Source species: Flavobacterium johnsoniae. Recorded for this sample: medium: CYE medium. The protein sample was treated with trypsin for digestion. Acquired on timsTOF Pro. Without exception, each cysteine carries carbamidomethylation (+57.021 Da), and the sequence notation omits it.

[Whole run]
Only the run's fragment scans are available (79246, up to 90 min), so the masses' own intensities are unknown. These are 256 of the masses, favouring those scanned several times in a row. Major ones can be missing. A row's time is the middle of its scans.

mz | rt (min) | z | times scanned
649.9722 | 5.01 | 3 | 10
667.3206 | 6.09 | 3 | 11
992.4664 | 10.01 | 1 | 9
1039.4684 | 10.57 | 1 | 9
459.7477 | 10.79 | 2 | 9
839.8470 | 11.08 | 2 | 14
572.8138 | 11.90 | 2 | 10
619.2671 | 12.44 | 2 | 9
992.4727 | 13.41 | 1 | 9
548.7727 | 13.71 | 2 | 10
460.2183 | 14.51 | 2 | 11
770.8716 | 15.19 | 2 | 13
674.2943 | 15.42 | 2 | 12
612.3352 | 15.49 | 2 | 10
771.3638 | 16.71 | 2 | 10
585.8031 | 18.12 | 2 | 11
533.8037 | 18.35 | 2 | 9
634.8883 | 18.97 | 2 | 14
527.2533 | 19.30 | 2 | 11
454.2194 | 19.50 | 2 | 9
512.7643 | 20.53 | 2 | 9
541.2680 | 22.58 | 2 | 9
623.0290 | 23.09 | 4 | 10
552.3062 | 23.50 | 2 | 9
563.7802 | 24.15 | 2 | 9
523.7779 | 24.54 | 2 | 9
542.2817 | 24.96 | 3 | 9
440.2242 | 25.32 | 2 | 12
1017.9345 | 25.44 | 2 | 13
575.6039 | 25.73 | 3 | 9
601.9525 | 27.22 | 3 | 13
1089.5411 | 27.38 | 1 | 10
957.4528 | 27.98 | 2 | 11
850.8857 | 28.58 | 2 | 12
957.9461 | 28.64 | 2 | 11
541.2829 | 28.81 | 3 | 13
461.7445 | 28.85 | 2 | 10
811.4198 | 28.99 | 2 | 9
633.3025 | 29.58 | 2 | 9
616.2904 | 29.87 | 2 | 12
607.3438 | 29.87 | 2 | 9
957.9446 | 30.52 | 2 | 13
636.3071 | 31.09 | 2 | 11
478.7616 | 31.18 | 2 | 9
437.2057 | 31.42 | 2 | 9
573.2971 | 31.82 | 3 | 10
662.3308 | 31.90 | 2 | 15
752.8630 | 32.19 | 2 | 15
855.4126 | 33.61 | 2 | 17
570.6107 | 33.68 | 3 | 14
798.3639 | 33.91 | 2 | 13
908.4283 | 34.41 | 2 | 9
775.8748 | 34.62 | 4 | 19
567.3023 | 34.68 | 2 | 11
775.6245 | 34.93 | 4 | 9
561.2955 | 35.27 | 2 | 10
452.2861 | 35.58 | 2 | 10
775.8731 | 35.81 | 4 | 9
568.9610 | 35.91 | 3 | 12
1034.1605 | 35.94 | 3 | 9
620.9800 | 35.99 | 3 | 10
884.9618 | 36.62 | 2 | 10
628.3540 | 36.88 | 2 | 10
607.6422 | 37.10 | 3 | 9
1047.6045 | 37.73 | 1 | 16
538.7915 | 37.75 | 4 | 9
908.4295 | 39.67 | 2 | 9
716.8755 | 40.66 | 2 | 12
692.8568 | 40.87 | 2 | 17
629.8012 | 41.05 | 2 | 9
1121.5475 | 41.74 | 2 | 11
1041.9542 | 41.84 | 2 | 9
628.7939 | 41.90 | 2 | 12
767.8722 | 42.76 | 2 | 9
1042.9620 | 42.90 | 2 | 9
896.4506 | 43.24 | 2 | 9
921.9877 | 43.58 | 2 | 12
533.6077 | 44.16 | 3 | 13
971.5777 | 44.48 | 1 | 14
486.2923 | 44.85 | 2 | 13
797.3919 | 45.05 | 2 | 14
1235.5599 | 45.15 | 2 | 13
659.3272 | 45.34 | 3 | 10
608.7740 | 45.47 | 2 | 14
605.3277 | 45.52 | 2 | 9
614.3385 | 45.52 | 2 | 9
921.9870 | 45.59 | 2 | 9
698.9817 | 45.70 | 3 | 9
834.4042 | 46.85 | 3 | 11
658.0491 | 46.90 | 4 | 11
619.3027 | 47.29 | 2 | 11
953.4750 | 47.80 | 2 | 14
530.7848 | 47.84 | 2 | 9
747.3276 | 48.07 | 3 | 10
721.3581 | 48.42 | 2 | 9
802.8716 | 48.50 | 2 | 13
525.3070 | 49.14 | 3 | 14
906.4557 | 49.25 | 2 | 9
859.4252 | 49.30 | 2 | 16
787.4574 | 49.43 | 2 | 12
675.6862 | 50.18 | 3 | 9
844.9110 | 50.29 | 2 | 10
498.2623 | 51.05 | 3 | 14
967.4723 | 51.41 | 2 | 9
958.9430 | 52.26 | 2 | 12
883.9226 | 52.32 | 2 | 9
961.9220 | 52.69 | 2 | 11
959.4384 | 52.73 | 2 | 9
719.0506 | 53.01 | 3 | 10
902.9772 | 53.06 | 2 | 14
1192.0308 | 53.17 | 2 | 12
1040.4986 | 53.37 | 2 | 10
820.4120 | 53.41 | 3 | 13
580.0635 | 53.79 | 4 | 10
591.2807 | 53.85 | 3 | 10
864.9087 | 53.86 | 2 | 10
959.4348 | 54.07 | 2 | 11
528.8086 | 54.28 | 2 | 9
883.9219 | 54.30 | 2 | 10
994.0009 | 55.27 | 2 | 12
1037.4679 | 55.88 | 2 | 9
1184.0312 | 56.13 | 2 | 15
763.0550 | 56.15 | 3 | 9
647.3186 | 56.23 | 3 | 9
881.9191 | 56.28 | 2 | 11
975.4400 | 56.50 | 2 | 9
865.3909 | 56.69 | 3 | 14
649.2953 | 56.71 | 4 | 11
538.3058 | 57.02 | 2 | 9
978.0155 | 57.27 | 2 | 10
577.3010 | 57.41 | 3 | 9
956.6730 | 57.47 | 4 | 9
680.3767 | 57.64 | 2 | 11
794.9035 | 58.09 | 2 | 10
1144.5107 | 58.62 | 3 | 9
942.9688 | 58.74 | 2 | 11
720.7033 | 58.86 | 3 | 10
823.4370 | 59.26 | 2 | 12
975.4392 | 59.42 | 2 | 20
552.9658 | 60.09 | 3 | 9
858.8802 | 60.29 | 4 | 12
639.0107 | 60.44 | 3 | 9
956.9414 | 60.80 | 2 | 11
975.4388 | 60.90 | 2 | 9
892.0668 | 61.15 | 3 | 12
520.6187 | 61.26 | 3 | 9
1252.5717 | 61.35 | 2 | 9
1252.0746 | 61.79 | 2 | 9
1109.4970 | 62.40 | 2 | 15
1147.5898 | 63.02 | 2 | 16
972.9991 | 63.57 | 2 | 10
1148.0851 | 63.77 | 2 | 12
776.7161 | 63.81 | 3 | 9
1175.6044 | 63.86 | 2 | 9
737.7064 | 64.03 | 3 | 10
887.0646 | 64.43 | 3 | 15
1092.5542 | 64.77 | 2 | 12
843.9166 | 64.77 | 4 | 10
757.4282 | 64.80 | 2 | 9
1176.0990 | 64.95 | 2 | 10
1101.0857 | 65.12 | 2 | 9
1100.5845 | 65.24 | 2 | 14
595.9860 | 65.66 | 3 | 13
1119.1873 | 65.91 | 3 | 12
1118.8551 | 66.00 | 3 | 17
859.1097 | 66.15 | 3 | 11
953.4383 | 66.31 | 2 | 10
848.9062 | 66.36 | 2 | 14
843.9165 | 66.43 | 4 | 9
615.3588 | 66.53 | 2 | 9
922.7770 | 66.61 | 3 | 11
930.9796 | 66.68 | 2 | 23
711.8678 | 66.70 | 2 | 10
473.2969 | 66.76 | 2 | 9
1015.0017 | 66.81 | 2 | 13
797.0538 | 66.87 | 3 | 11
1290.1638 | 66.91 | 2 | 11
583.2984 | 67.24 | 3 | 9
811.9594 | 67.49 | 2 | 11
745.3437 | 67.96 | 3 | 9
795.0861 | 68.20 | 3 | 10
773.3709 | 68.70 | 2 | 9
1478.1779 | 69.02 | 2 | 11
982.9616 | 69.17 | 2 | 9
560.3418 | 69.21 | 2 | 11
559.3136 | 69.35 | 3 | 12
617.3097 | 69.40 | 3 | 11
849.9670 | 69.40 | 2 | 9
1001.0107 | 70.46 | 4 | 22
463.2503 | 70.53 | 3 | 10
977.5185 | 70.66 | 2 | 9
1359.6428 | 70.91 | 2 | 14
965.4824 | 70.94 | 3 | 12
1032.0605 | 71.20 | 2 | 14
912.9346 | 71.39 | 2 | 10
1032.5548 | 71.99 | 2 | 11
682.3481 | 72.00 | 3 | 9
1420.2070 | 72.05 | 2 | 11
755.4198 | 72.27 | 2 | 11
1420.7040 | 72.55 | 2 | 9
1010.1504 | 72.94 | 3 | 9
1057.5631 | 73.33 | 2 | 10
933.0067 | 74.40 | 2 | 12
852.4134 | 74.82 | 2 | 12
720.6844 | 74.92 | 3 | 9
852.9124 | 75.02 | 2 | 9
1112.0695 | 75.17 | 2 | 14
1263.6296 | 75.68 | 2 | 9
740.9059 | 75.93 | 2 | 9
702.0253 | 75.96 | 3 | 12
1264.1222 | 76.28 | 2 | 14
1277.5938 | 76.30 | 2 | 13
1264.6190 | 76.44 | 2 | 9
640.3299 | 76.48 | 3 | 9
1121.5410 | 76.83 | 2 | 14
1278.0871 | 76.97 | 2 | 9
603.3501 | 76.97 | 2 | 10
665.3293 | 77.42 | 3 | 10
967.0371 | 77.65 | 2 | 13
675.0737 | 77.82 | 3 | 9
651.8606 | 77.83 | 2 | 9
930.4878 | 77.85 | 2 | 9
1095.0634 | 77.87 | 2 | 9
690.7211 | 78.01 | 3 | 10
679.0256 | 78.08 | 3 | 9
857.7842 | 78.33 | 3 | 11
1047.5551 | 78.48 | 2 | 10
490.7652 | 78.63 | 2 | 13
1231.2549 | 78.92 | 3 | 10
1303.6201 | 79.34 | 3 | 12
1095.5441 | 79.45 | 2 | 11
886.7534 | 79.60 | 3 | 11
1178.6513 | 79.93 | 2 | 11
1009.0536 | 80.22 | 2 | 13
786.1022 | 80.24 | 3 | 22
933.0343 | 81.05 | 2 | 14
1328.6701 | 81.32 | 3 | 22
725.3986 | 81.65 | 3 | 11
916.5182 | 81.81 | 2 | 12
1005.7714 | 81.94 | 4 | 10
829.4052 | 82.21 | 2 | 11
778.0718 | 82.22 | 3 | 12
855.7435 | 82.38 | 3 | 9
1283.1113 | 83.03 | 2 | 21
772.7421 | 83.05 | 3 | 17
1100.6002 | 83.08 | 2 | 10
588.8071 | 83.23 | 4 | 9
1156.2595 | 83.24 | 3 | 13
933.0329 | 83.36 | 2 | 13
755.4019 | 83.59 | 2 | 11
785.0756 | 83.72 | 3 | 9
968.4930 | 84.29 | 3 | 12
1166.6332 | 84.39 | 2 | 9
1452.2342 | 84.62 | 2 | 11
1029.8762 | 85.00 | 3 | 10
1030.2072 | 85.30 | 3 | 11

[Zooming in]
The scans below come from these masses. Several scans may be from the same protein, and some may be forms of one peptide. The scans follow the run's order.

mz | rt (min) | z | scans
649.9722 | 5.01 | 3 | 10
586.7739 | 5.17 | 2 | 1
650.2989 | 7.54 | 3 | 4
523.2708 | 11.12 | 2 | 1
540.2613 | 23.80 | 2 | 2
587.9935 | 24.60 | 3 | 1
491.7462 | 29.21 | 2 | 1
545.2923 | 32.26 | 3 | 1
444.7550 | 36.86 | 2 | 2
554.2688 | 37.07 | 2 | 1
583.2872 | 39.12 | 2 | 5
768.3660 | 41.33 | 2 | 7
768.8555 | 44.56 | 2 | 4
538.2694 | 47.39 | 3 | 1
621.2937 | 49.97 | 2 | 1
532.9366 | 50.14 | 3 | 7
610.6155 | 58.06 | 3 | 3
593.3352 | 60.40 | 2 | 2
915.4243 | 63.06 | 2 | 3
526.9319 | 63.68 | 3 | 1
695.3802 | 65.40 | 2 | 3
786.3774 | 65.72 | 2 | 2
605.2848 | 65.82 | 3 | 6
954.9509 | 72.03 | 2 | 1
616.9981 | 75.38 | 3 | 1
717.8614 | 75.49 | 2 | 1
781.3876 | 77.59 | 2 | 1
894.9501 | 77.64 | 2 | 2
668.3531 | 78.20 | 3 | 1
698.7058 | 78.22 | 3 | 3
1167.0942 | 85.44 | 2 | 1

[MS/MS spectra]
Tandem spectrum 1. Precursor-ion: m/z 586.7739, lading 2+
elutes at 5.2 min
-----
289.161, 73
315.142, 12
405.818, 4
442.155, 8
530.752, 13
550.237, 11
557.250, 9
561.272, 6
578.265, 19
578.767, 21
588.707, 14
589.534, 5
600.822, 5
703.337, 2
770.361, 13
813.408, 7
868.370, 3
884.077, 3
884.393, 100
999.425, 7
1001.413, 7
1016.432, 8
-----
Interpretation: M(ox)YNTEKTNR
Confidence in the match: low, 60%
Annotation:
m/z 289.16: y2
m/z 884.39: b7
m/z 578.27: prec-17^2+
m/z 578.77: prec-17^2+ 13C

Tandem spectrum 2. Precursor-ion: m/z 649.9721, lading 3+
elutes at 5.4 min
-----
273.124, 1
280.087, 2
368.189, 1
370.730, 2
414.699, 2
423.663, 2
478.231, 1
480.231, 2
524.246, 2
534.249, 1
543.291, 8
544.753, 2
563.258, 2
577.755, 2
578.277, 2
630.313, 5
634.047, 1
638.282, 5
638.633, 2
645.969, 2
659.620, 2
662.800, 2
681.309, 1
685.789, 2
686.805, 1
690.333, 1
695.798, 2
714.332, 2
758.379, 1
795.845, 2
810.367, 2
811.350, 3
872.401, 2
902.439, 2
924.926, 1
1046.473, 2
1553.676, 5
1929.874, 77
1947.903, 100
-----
Interpretation: QSLGHGQHGSGSGQSPSPSR
Confidence in the match: high, 90%
Annotation:
m/z 543.29: y5
m/z 630.31: y6
m/z 758.38: y7
m/z 480.23: y10^2+
m/z 810.37: y17^2+
m/z 578.28: y18^3+
m/z 902.44: b9
m/z 1046.47: b11
m/z 368.19: b4-18
m/z 563.26: b6-17
m/z 690.33: b7-18
m/z 414.70: b8-17^2+
m/z 1947.90: prec

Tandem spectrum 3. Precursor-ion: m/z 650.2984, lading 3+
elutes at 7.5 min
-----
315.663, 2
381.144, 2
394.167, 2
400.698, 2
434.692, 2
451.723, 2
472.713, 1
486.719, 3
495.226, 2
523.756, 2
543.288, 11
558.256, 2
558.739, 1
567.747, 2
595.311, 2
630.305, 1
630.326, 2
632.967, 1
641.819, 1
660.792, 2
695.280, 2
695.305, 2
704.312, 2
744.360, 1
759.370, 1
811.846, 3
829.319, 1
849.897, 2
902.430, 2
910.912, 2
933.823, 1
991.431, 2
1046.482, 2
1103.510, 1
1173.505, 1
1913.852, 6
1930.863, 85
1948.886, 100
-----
Interpretation: QSLGHGQ(deam)HGSGSGQSPSPSR
Confidence in the match: very low, 20%
Other candidates: QSLGHGQHGSGSGQ(deam)SPSPSR - very low, 15%; Q(deam)SLGHGQHGSGSGQSPSPSR - very low, 5%
Annotation for the first candidate:
m/z 543.29: y5
m/z 630.33: y6
m/z 315.66: y6^2+
m/z 902.43: y9
m/z 451.72: y9^2+
m/z 1046.48: y11
m/z 523.76: y11^2+
m/z 1103.51: y12
m/z 910.91: y19^2+
m/z 567.75: b12^2+
m/z 486.72: b10-18^2+
m/z 558.74: b12-18^2+
m/z 1173.51: b13-18
m/z 695.28: b15-17^2+
m/z 1948.89: prec

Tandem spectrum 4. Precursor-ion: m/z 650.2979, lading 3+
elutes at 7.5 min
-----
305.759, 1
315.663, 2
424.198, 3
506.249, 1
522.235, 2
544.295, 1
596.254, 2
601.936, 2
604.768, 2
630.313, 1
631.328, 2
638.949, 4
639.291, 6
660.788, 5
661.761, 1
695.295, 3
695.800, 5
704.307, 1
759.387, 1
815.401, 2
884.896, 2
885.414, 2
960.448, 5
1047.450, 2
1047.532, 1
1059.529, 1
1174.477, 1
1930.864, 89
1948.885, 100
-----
Interpretation: QSLGHGQ(deam)HGSGSGQSPSPSR
Confidence in the match: low, 40%
Other candidates: Q(deam)SLGHGQHGSGSGQSPSPSR - very low, 10%
Annotation for the first candidate:
m/z 630.31: y6
m/z 315.66: y6^2+
m/z 815.40: y8
m/z 1047.45: b11
m/z 596.25: b13^2+
m/z 1174.48: b13-17
m/z 695.30: b15-17^2+
m/z 695.80: b15-17^2+ 13C

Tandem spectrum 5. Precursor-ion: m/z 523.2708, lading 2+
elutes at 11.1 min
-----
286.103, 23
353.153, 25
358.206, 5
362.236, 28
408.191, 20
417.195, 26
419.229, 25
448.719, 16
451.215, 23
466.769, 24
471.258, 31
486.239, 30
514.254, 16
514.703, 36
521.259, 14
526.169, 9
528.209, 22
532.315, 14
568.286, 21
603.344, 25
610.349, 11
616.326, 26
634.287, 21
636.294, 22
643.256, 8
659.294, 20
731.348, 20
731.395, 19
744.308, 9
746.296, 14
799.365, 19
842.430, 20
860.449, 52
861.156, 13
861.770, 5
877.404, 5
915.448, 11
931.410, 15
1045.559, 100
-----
Interpretation: NAEQAISNAK
Confidence in the match: very high, 99%
Annotation:
m/z 419.23: y4
m/z 532.32: y5
m/z 603.34: y6
m/z 731.40: y7
m/z 860.45: y8
m/z 842.43: y8-18
m/z 514.25: prec-18^2+

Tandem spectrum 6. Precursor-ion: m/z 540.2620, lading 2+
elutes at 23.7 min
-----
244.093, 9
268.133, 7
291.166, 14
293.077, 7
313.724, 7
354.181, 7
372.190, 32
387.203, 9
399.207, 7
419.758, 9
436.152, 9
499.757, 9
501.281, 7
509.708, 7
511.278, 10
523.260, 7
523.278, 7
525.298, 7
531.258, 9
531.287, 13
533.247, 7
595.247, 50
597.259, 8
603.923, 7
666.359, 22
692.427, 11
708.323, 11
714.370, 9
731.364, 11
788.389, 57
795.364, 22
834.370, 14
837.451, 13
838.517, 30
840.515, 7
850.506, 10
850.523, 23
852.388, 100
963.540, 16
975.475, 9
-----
Interpretation: NLGSIADM(ox)SR
Confidence in the match: high, 90%
Annotation:
m/z 595.25: y5
m/z 708.32: y6
m/z 795.36: y7
m/z 852.39: y8
m/z 372.19: b4
m/z 731.36: y7-64
m/z 788.39: y8-64
m/z 834.37: y8-18
m/z 268.13: b3-17
m/z 354.18: b4-18
m/z 531.26: prec-18^2+

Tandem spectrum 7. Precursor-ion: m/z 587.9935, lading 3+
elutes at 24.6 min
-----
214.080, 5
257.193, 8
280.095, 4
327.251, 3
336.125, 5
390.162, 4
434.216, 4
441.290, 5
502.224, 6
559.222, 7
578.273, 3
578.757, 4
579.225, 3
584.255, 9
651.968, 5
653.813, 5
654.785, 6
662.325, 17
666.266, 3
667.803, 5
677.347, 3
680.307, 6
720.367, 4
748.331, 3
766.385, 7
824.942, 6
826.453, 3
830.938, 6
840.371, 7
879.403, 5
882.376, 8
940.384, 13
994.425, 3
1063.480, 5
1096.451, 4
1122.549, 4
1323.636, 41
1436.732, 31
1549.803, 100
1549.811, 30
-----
Interpretation: LVLLNSTSKEDSAEKK
Confidence in the match: high, 90%
Annotation:
m/z 677.35: y6
m/z 1122.55: y10
m/z 1323.64: y12
m/z 662.33: y12^2+
m/z 1436.73: y13
m/z 1549.80: y14
m/z 824.94: y15^2+
m/z 653.81: y12-17^2+
m/z 390.16: internal NSTS

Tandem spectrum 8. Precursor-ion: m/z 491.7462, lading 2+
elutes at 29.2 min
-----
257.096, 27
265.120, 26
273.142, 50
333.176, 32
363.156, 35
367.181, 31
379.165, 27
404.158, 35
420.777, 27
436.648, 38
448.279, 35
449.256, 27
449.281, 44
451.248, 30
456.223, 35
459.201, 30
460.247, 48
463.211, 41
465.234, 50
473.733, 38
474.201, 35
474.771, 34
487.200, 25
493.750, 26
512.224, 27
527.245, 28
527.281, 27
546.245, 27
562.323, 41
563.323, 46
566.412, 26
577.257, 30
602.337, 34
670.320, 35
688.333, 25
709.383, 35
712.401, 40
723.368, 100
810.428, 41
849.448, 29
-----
Interpretation: DGTFNTLSK
Confidence in the match: high, 90%
Annotation:
m/z 448.28: y4
m/z 562.32: y5
m/z 709.38: y6
m/z 810.43: y7
m/z 849.45: y8-18

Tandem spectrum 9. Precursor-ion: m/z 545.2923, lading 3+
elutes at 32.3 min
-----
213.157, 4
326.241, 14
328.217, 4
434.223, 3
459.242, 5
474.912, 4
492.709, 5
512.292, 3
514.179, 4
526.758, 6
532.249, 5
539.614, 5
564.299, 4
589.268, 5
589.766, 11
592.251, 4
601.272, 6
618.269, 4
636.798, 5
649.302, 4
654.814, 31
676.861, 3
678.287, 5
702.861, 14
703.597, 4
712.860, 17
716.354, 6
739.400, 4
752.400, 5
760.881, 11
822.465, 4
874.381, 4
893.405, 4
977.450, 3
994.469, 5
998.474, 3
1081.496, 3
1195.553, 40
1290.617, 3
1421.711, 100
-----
Relative to scan 7, the neutral mass is about 128.10 Da lighter. Shifted by that mass, divided by the ion's charge: that scan's y12 to 1195.55 (y11 here), y14 to 1421.71 (y13 here), y15^2+ to 760.88 (y14^2+ here).
Interpretation: LVLLNSTSKEDSAEK
Confidence in the match: very high, 99%
Annotation:
m/z 434.22: y4
m/z 678.29: y6
m/z 893.41: y8
m/z 994.47: y9
m/z 1081.50: y10
m/z 1195.55: y11
m/z 654.81: y12^2+
m/z 1421.71: y13
m/z 760.88: y14^2+
m/z 213.16: b2
m/z 326.24: b3
m/z 977.45: y9-17
m/z 532.25: y10-18^2+
m/z 589.27: y11-18^2+
m/z 589.77: y11-17^2+
m/z 1290.62: y12-18
m/z 539.61: prec-17^3+

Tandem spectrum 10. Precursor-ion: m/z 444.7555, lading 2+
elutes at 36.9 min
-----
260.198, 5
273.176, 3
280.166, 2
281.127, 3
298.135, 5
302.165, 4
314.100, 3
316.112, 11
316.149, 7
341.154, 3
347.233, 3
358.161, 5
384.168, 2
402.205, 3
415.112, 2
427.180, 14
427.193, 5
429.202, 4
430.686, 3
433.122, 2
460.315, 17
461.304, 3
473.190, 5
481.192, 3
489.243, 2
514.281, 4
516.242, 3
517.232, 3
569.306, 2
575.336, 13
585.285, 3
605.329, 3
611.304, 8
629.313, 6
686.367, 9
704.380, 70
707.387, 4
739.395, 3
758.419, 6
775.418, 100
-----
Interpretation: not identified

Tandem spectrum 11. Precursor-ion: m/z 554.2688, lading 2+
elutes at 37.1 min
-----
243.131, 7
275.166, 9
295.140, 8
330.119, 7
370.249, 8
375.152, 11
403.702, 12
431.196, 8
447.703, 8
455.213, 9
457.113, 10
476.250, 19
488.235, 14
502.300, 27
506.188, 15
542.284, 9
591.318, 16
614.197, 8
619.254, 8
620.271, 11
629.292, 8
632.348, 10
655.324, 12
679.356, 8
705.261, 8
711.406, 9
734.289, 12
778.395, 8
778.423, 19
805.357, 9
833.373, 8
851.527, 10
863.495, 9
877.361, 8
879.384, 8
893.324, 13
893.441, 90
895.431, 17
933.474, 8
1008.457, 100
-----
Interpretation: VDDFENIAGK
Confidence in the match: very high, 99%
Annotation:
m/z 275.17: y3
m/z 502.30: y5
m/z 778.42: y7
m/z 893.44: y8
m/z 1008.46: y9
m/z 833.37: b7
m/z 370.25: y4-18
m/z 506.19: internal DFEN

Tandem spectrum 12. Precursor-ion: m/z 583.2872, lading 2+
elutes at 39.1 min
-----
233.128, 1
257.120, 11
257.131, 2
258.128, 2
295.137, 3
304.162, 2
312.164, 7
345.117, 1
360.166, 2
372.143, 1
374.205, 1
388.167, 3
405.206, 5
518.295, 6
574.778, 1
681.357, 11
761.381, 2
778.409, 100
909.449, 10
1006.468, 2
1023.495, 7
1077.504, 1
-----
Interpretation: AANMPYITER
Confidence in the match: very high, 99%
Annotation:
m/z 304.16: y2
m/z 405.21: y3
m/z 518.30: y4
m/z 681.36: y5
m/z 778.41: y6
m/z 909.45: y7
m/z 1023.50: y8
m/z 388.17: b4
m/z 761.38: y6-17
m/z 1006.47: y8-17
m/z 1077.50: y9-17
m/z 574.78: prec-17^2+
m/z 374.21: internal PYI

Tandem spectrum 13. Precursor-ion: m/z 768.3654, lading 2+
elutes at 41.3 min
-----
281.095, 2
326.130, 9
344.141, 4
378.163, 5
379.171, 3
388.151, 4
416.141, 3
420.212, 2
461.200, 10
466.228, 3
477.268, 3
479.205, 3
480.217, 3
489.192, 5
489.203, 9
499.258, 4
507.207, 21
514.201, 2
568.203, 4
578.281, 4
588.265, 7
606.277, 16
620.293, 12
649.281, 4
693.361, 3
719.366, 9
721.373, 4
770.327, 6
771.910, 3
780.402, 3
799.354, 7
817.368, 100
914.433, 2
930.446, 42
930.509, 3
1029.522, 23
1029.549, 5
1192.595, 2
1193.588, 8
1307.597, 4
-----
Interpretation: EVDYVIPANDDASK
Confidence in the match: very high, 99%
Annotation:
m/z 420.21: y4
m/z 649.28: y6
m/z 817.37: y8
m/z 930.45: y9
m/z 1029.52: y10
m/z 1192.60: y11
m/z 1307.60: y12
m/z 344.14: b3
m/z 507.21: b4
m/z 606.28: b5
m/z 719.37: b6
m/z 799.35: y8-18
m/z 326.13: b3-18
m/z 489.20: b4-18
m/z 588.27: b5-18
m/z 578.28: a5
m/z 378.16: internal VDY
m/z 416.14: internal ANDD

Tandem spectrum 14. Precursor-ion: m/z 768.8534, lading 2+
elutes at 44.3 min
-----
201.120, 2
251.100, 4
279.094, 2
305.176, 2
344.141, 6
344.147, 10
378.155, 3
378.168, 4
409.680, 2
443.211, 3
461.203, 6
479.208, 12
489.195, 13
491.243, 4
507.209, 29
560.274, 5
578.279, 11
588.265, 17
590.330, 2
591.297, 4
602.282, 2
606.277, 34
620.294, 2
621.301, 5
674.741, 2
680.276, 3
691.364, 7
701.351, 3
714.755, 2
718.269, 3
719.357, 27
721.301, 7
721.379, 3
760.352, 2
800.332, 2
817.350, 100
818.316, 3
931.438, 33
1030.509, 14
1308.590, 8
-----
Compared with scan 13, the neutral mass is about 0.98 Da heavier. Shared peaks include scan 13's b3, b4, b5 and b6. Shifted by that mass: scan 13's y9 to 931.44, y10 to 1030.51, y12 to 1308.59.
Interpretation: EVDYVIPAN(deam)DDASK
Confidence in the match: moderate, 80%
Annotation:
m/z 721.30: y7
m/z 409.68: y8^2+
m/z 931.44: y9
m/z 1030.51: y10
m/z 1308.59: y12
m/z 344.15: b3
m/z 507.21: b4
m/z 606.28: b5
m/z 719.36: b6
m/z 489.20: b4-18
m/z 588.27: b5-18
m/z 701.35: b6-18
m/z 201.12: a2
m/z 578.28: a5
m/z 691.36: a6
m/z 760.35: prec-17^2+
m/z 378.17: internal VDY

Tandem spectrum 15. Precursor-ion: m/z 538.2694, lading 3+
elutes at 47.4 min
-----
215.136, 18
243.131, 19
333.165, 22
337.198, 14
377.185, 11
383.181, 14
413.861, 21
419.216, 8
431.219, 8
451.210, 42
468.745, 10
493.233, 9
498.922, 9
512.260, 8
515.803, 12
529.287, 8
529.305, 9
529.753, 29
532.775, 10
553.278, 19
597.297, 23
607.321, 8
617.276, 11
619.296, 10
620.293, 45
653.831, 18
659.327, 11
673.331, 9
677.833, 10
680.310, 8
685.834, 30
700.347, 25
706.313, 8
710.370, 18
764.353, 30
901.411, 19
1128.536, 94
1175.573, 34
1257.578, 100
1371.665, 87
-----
Interpretation: ELLEAGVHFGHM(ox)TR
Confidence in the match: high, 90%
Annotation:
m/z 617.28: y5
m/z 764.35: y6
m/z 901.41: y7
m/z 451.21: y7^2+
m/z 1128.54: y10
m/z 1257.58: y11
m/z 685.83: y12^2+
m/z 243.13: b2
m/z 700.35: y6-64
m/z 620.29: y11-18^2+
m/z 215.14: a2

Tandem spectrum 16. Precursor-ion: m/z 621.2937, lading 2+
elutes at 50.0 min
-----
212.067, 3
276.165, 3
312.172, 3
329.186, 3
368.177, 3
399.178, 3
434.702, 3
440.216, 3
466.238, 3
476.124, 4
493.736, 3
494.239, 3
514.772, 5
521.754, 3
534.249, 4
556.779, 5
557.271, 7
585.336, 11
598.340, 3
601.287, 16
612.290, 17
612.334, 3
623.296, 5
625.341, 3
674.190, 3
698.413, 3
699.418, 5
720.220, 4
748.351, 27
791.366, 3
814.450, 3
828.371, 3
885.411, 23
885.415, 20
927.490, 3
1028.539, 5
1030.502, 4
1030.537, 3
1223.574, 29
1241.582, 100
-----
Interpretation: EAGVHFGHMTR
Confidence in the match: very high, 99%
Annotation:
m/z 276.17: y2
m/z 601.29: y5
m/z 748.35: y6
m/z 885.42: y7
m/z 556.78: y10^2+
m/z 494.24: b5
m/z 534.25: b10^2+
m/z 434.70: y7-17^2+
m/z 623.30: b6-18
m/z 466.24: a5
m/z 612.29: prec-18^2+
m/z 1241.58: prec

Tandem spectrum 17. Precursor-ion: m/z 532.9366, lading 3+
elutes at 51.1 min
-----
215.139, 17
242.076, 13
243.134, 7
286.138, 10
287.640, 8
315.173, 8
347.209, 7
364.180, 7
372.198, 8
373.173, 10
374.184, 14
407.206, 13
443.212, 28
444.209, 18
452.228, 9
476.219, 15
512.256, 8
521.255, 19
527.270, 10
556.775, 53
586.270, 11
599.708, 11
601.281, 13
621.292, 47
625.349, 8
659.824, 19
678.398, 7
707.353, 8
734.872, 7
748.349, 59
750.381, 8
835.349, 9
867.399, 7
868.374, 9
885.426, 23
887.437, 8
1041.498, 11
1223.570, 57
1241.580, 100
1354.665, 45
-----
Against scan 15, this peptide measures about 16.00 Da lighter. The peaks in common include scan 15's b2. Shifted by that mass, divided by the ion's charge: that scan's y5 to 601.28, y6 to 748.35, y7 to 885.43, y7^2+ to 443.21, y11 to 1241.58.
Interpretation: ELLEAGVHFGHMTR
Confidence in the match: very high, 99%
Annotation:
m/z 407.21: y3
m/z 601.28: y5
m/z 748.35: y6
m/z 885.43: y7
m/z 443.21: y7^2+
m/z 1041.50: y9
m/z 521.26: y9^2+
m/z 556.78: y10^2+
m/z 1241.58: y11
m/z 621.29: y11^2+
m/z 1354.67: y12
m/z 452.23: y12^3+
m/z 243.13: b2
m/z 527.27: b10^2+
m/z 867.40: y7-18
m/z 868.37: y7-17
m/z 512.26: y9-18^2+
m/z 1223.57: y11-18
m/z 215.14: a2

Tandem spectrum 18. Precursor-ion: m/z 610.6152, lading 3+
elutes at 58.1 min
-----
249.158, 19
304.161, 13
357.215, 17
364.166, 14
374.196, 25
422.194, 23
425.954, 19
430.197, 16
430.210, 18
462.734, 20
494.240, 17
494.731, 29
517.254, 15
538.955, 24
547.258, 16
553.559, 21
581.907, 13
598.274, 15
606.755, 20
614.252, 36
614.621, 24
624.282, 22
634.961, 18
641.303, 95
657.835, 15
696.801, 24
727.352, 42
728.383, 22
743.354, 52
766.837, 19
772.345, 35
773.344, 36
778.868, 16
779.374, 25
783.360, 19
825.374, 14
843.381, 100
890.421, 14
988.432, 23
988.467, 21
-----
Interpretation: KWDPNMAPYIYM(ox)ER
Confidence in the match: very high, 99%
Annotation:
m/z 304.16: y2
m/z 614.25: y4
m/z 727.35: y5
m/z 890.42: y6
m/z 494.24: y7^2+
m/z 430.21: b3
m/z 641.30: b5
m/z 772.35: b6
m/z 843.38: b7
m/z 422.19: b7^2+
m/z 624.28: b5-17
m/z 825.37: b7-18

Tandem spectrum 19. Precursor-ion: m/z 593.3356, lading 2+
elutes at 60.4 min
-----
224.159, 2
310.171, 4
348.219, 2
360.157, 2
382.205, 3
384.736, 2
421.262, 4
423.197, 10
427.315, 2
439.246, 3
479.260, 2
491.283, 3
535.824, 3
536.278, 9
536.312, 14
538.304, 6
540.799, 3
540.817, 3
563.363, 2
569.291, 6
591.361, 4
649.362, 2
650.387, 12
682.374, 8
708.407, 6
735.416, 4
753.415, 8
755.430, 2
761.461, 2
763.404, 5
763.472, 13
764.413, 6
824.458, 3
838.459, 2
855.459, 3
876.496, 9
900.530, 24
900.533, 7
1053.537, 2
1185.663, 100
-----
Interpretation: N(deam)GIHIINLYK
Confidence in the match: high, 85%
Annotation:
m/z 310.17: y2
m/z 650.39: y5
m/z 763.47: y6
m/z 900.53: y7
m/z 535.82: y9^2+
m/z 423.20: b4
m/z 536.28: b5
m/z 649.36: b6
m/z 763.40: b7
m/z 382.21: b7^2+
m/z 876.50: b8
m/z 735.42: a7
m/z 1185.66: prec

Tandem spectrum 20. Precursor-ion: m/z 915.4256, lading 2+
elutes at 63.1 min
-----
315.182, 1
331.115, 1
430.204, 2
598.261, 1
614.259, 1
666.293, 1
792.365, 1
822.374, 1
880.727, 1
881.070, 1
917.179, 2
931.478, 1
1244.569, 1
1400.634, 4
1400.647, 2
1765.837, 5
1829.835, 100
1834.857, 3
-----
Interpretation: KWDPNM(ox)APYIYMER
Confidence in the match: low, 45%
Other candidates: KWDPNMAPYIYM(ox)ER - very low, 10%
Annotation for the first candidate:
m/z 598.26: y4
m/z 1400.63: y11
m/z 315.18: b2
m/z 430.20: b3
m/z 1829.84: prec

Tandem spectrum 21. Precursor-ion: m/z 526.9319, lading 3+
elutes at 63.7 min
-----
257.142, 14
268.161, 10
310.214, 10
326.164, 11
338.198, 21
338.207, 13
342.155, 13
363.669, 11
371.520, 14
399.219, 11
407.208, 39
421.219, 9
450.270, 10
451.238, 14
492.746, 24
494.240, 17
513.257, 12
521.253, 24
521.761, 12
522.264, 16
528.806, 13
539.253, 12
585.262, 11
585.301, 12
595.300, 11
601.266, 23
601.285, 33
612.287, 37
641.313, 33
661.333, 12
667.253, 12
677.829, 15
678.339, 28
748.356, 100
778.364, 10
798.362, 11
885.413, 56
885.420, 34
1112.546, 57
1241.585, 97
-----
Against scan 17, the neutral mass is about 18.01 Da lighter. Shared peaks include that scan's y3, y5, y6, y7, y9^2+ and y11.
Interpretation: (pyro)-ELLEAGVHFGHMTR
Confidence in the match: low, 60%
Annotation:
m/z 407.21: y3
m/z 601.29: y5
m/z 748.36: y6
m/z 885.41: y7
m/z 492.75: y8^2+
m/z 521.25: y9^2+
m/z 1112.55: y10
m/z 1241.59: y11
m/z 677.83: y12^2+
m/z 338.21: b3
m/z 595.30: b6
m/z 612.29: y11-18^2+
m/z 310.21: a3
m/z 342.16: internal HFG

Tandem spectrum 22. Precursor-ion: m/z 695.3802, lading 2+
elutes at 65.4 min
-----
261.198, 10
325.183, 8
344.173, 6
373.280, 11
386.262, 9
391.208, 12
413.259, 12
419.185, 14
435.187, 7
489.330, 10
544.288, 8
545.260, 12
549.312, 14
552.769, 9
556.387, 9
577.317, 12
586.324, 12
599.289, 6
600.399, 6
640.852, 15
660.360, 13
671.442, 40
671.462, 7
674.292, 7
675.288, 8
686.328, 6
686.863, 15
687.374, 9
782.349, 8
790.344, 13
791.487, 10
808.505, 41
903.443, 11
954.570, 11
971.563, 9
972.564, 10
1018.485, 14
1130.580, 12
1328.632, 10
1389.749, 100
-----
Interpretation: AFEAYHALNLLK
Confidence in the match: very high, 99%
Annotation:
m/z 373.28: y3
m/z 600.40: y5
m/z 671.44: y6
m/z 808.51: y7
m/z 971.56: y8
m/z 586.32: y10^2+
m/z 419.19: b4
m/z 790.34: b7
m/z 903.44: b8
m/z 1130.58: b10
m/z 791.49: y7-17
m/z 577.32: y10-18^2+
m/z 686.86: prec-17^2+
m/z 1389.75: prec
m/z 972.56: y8 13C

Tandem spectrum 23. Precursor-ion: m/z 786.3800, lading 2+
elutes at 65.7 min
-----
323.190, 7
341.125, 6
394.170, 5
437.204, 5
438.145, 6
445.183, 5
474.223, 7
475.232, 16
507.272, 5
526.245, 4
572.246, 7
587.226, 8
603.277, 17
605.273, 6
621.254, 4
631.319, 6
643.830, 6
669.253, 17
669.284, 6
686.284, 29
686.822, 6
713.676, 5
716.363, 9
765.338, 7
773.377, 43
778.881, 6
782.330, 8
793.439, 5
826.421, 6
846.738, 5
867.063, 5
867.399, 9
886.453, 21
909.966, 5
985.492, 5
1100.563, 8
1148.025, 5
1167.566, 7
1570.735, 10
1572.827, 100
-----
Interpretation: NDGWNVIGIEPSDR
Confidence in the match: high, 90%
Annotation:
m/z 474.22: y4
m/z 603.28: y5
m/z 716.36: y6
m/z 773.38: y7
m/z 886.45: y8
m/z 587.23: b5
m/z 686.28: b6
m/z 669.25: b6-17

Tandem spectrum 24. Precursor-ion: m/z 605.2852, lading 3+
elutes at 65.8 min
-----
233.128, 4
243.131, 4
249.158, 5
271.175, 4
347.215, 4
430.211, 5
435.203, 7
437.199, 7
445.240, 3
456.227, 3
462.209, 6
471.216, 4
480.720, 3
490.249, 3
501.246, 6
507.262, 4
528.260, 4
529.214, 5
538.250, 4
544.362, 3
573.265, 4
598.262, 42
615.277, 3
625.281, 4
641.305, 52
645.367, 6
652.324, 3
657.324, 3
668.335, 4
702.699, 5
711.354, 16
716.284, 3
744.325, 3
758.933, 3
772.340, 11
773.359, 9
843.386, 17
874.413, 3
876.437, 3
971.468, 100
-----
Compared with scan 18, the neutral mass is about 15.99 Da lighter. Recurring here: that scan's b3, b5, b6 and b7. Shifted by that mass: that scan's y4 to 598.26, y5 to 711.35, y6 to 874.41.
Interpretation: KWDPNMAPYIYMER
Confidence in the match: very high, 99%
Annotation:
m/z 435.20: y3
m/z 598.26: y4
m/z 711.35: y5
m/z 874.41: y6
m/z 971.47: y7
m/z 430.21: b3
m/z 641.31: b5
m/z 772.34: b6
m/z 843.39: b7
m/z 462.21: b8-17^2+

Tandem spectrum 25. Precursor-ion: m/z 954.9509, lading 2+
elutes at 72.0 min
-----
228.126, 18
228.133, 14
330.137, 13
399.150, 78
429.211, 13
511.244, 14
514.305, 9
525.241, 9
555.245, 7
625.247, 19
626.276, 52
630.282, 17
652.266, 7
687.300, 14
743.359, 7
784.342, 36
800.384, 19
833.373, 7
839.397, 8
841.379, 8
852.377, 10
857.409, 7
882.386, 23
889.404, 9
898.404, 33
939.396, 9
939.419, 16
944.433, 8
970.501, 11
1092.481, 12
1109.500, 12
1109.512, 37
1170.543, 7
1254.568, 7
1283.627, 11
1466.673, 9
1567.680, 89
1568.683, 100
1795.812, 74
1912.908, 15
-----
Interpretation: no reliable match

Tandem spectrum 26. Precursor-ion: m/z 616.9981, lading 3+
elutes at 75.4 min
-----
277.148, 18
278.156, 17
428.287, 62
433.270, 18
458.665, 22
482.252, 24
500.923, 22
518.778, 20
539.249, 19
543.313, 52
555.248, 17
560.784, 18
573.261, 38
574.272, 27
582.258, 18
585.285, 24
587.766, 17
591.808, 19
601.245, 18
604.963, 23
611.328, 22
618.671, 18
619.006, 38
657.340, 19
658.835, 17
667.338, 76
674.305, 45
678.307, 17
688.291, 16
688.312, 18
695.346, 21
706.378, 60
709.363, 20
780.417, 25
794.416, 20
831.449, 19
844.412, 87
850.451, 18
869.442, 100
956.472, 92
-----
Interpretation: LKDFYILSYYDPALK
Confidence in the match: very high, 99%
Annotation:
m/z 428.29: y4
m/z 543.31: y5
m/z 706.38: y6
m/z 869.44: y7
m/z 956.47: y8
m/z 667.34: b5
m/z 611.33: prec-17^3+
m/z 539.25: internal DFYI

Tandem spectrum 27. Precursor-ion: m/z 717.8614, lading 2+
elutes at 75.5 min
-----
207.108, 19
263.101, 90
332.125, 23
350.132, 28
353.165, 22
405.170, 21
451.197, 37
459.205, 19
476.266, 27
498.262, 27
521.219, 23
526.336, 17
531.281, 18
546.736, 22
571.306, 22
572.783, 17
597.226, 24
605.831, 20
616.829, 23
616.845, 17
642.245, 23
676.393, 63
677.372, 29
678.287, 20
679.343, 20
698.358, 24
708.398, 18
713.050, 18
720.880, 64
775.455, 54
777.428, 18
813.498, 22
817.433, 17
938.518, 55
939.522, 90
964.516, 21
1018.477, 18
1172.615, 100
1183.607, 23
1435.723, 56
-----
Interpretation: FDSFYVSLLSEK
Confidence in the match: very high, 99%
Annotation:
m/z 476.27: y4
m/z 676.39: y6
m/z 775.46: y7
m/z 938.52: y8
m/z 1172.62: y10
m/z 263.10: b2
m/z 350.13: b3
m/z 332.13: b3-18
m/z 642.25: b5-18

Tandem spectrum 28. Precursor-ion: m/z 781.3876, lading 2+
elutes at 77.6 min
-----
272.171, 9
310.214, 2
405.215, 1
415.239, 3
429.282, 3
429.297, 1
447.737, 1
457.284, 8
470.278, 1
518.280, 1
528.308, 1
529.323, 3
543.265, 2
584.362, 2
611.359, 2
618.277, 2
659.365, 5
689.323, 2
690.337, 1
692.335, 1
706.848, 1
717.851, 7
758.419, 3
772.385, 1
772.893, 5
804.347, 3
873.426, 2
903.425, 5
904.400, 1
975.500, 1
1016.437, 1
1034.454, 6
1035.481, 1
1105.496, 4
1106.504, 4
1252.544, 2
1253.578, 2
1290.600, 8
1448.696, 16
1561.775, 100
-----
Interpretation: IPVFAMVDTNSDPR
Confidence in the match: very high, 99%
Annotation:
m/z 272.17: y2
m/z 689.32: y6
m/z 804.35: y7
m/z 903.43: y8
m/z 1034.45: y9
m/z 1105.50: y10
m/z 1252.54: y11
m/z 1448.70: y13
m/z 310.21: b3
m/z 457.28: b4
m/z 528.31: b5
m/z 659.37: b6
m/z 758.42: b7
m/z 1290.60: b12
m/z 1016.44: y9-18
m/z 618.28: y11-17^2+
m/z 429.28: a4
m/z 772.39: prec-18^2+
m/z 1561.78: prec
m/z 1106.50: y10 13C

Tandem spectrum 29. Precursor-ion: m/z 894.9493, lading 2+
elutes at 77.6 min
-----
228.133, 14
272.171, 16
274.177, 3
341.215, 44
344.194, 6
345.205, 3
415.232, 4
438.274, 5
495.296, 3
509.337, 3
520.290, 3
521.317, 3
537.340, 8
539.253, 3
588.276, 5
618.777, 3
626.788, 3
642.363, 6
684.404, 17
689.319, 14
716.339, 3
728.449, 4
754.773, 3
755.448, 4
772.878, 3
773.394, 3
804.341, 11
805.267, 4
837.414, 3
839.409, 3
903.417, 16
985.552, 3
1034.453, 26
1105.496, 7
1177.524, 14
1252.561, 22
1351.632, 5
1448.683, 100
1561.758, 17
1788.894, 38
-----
Against scan 28, this peptide measures about 227.12 Da heavier. The peaks in common include scan 28's y2, y6, y7, y8, y9, y10, y11 and y13. Shifted by that mass: that scan's b3 to 537.34 (b5 here), b4 to 684.40 (b6 here), b5 to 755.45 (b7 here), b7 to 985.55 (b9 here).
Interpretation: LNIPVFAMVDTNSDPR
Confidence in the match: very high, 99%
Annotation:
m/z 272.17: y2
m/z 588.28: y5
m/z 689.32: y6
m/z 804.34: y7
m/z 903.42: y8
m/z 1034.45: y9
m/z 1105.50: y10
m/z 1252.56: y11
m/z 626.79: y11^2+
m/z 1351.63: y12
m/z 1448.68: y13
m/z 1561.76: y14
m/z 228.13: b2
m/z 341.22: b3
m/z 438.27: b4
m/z 537.34: b5
m/z 684.40: b6
m/z 755.45: b7
m/z 985.55: b9
m/z 716.34: y13-17^2+
m/z 772.88: y14-17^2+
m/z 1788.89: prec
m/z 344.19: internal PVF
m/z 415.23: internal PVFA

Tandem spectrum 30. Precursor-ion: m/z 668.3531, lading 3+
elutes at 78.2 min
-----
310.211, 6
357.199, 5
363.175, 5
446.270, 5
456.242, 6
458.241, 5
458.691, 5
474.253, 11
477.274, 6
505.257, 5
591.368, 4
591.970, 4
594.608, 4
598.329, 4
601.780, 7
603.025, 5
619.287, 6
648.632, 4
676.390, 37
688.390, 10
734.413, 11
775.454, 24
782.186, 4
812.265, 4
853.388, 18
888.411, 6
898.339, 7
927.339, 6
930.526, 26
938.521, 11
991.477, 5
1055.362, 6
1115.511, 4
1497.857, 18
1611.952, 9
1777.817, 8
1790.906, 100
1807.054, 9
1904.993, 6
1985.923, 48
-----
Compared with scan 27, the neutral mass is about 568.33 Da heavier. Shared peaks include that scan's y6, y7 and y8.
Interpretation: VLPMKFDSFYVSLLSEK
Confidence in the match: high, 90%
Annotation:
m/z 676.39: y6
m/z 775.45: y7
m/z 938.52: y8
m/z 1790.91: y15
m/z 310.21: b3
m/z 357.20: internal PMK

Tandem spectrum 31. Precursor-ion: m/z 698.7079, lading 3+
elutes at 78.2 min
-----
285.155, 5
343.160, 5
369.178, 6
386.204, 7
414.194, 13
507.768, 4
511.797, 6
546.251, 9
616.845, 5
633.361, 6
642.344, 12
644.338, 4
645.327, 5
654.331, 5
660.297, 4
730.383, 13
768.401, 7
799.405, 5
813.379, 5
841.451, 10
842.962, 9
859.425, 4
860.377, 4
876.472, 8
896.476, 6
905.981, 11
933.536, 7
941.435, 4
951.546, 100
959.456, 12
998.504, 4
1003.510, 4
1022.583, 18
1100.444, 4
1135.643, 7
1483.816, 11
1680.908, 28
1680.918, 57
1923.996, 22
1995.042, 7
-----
Interpretation: VANEPTFAELAPLVHNMIK
Confidence in the match: high, 90%
Annotation:
m/z 642.34: y5
m/z 951.55: y8
m/z 1022.58: y9
m/z 511.80: y9^2+
m/z 1680.92: y15
m/z 1924.00: y17
m/z 1995.04: y18
m/z 285.16: b3
m/z 414.19: b4
m/z 959.46: b9
m/z 896.48: y16-18^2+
m/z 813.38: b8-17
m/z 941.44: b9-18
m/z 386.20: a4

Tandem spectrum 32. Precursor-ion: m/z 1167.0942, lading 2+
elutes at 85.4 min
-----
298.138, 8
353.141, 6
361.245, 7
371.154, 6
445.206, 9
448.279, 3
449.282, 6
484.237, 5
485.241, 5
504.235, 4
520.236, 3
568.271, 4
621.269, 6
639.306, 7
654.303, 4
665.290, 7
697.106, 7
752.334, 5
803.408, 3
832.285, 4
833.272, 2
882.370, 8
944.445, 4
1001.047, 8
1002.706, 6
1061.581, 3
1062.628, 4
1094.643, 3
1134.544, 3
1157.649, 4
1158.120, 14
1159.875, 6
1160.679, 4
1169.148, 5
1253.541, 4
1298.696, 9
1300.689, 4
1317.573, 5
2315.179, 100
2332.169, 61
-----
Interpretation: unassigned

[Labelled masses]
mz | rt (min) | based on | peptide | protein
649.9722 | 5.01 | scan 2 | QSLGHGQHGSGSGQSPSPSR | HRNR of Homo sapiens, a contaminant
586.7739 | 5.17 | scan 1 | M(ox)YNTEKTNR (uncertain) | Phosphate-selective porin (A0A1M5PVS1), if the peptide is right
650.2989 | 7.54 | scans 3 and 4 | QSLGHGQ(deam)HGSGSGQSPSPSR (only a guess) | HRNR of Homo sapiens, a contaminant, if the peptide is right
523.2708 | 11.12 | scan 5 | NAEQAISNAK | Aldo/keto reductase (A5FAZ9)
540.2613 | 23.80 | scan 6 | NLGSIADM(ox)SR | rpsB
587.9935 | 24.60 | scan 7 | LVLLNSTSKEDSAEKK | Peptidase family S33 (A5FM35)
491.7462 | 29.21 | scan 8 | DGTFNTLSK | rpsB
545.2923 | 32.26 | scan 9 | LVLLNSTSKEDSAEK | Peptidase family S33 (A5FM35)
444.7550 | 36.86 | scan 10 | unlabelled | -
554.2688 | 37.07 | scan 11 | VDDFENIAGK | Heavy metal translocating P-type ATPase (A5FFC0)
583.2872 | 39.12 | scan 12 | AANMPYITER | rpsB
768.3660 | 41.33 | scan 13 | EVDYVIPANDDASK | rpsB
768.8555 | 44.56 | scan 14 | EVDYVIPAN(deam)DDASK (uncertain) | rpsB, if the peptide is right
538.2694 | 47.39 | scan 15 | ELLEAGVHFGHM(ox)TR | rpsB
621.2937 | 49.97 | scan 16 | EAGVHFGHMTR | rpsB
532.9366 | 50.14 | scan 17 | ELLEAGVHFGHMTR | rpsB
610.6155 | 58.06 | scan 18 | KWDPNMAPYIYM(ox)ER | rpsB
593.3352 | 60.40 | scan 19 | N(deam)GIHIINLYK | rpsB
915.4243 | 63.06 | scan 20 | KWDPNM(ox)APYIYMER (only a guess) | rpsB, if the peptide is right
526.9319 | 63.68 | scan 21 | (pyro)-ELLEAGVHFGHMTR (uncertain) | rpsB, if the peptide is right
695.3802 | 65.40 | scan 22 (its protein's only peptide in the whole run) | AFEAYHALNLLK | GIY-YIG domain-containing protein (A5FFK7) (rests on one peptide)
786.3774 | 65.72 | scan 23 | NDGWNVIGIEPSDR | Methyltransferase domain-containing protein (A0A1M5RKL3)
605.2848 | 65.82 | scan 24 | KWDPNMAPYIYMER | rpsB
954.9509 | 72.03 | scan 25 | unlabelled | -
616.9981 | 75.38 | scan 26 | LKDFYILSYYDPALK | Uncharacterized protein (A5FLM0)
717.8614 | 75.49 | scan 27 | FDSFYVSLLSEK | Methyltransferase domain-containing protein (A0A1M5RKL3)
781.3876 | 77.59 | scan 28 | IPVFAMVDTNSDPR | rpsB
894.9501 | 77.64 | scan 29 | LNIPVFAMVDTNSDPR | rpsB
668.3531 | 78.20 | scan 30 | VLPMKFDSFYVSLLSEK | Methyltransferase domain-containing protein (A0A1M5RKL3)
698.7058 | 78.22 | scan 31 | VANEPTFAELAPLVHNMIK | DNA polymerase-3 subunit epsilon (A0A1M5JK56)
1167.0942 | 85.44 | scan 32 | unlabelled | -

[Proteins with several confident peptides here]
- Scans 6, 8, 12, 13, 15, 16, 17, 18, 19, 24, 28 and 29: 10 peptides of Small ribosomal subunit protein uS2 (rpsB, A5FJG9). These scans cover residues 9-46, 87-96, 124-132, 148-157 and 180-209 of its 254 residues. Scans 14, 20 and 21 may belong here too.
- Scans 7 and 9: 2 peptides of Peptidase family S33 (Fjoh_0693, A5FM35). These scans cover residues 113-128 of its 258 residues.
- Scans 23, 27 and 30: 3 peptides of Methyltransferase domain-containing protein (SAMN05444388_108180, A0A1M5RKL3). These scans cover residues 109-122 and 228-244 of its 282 residues.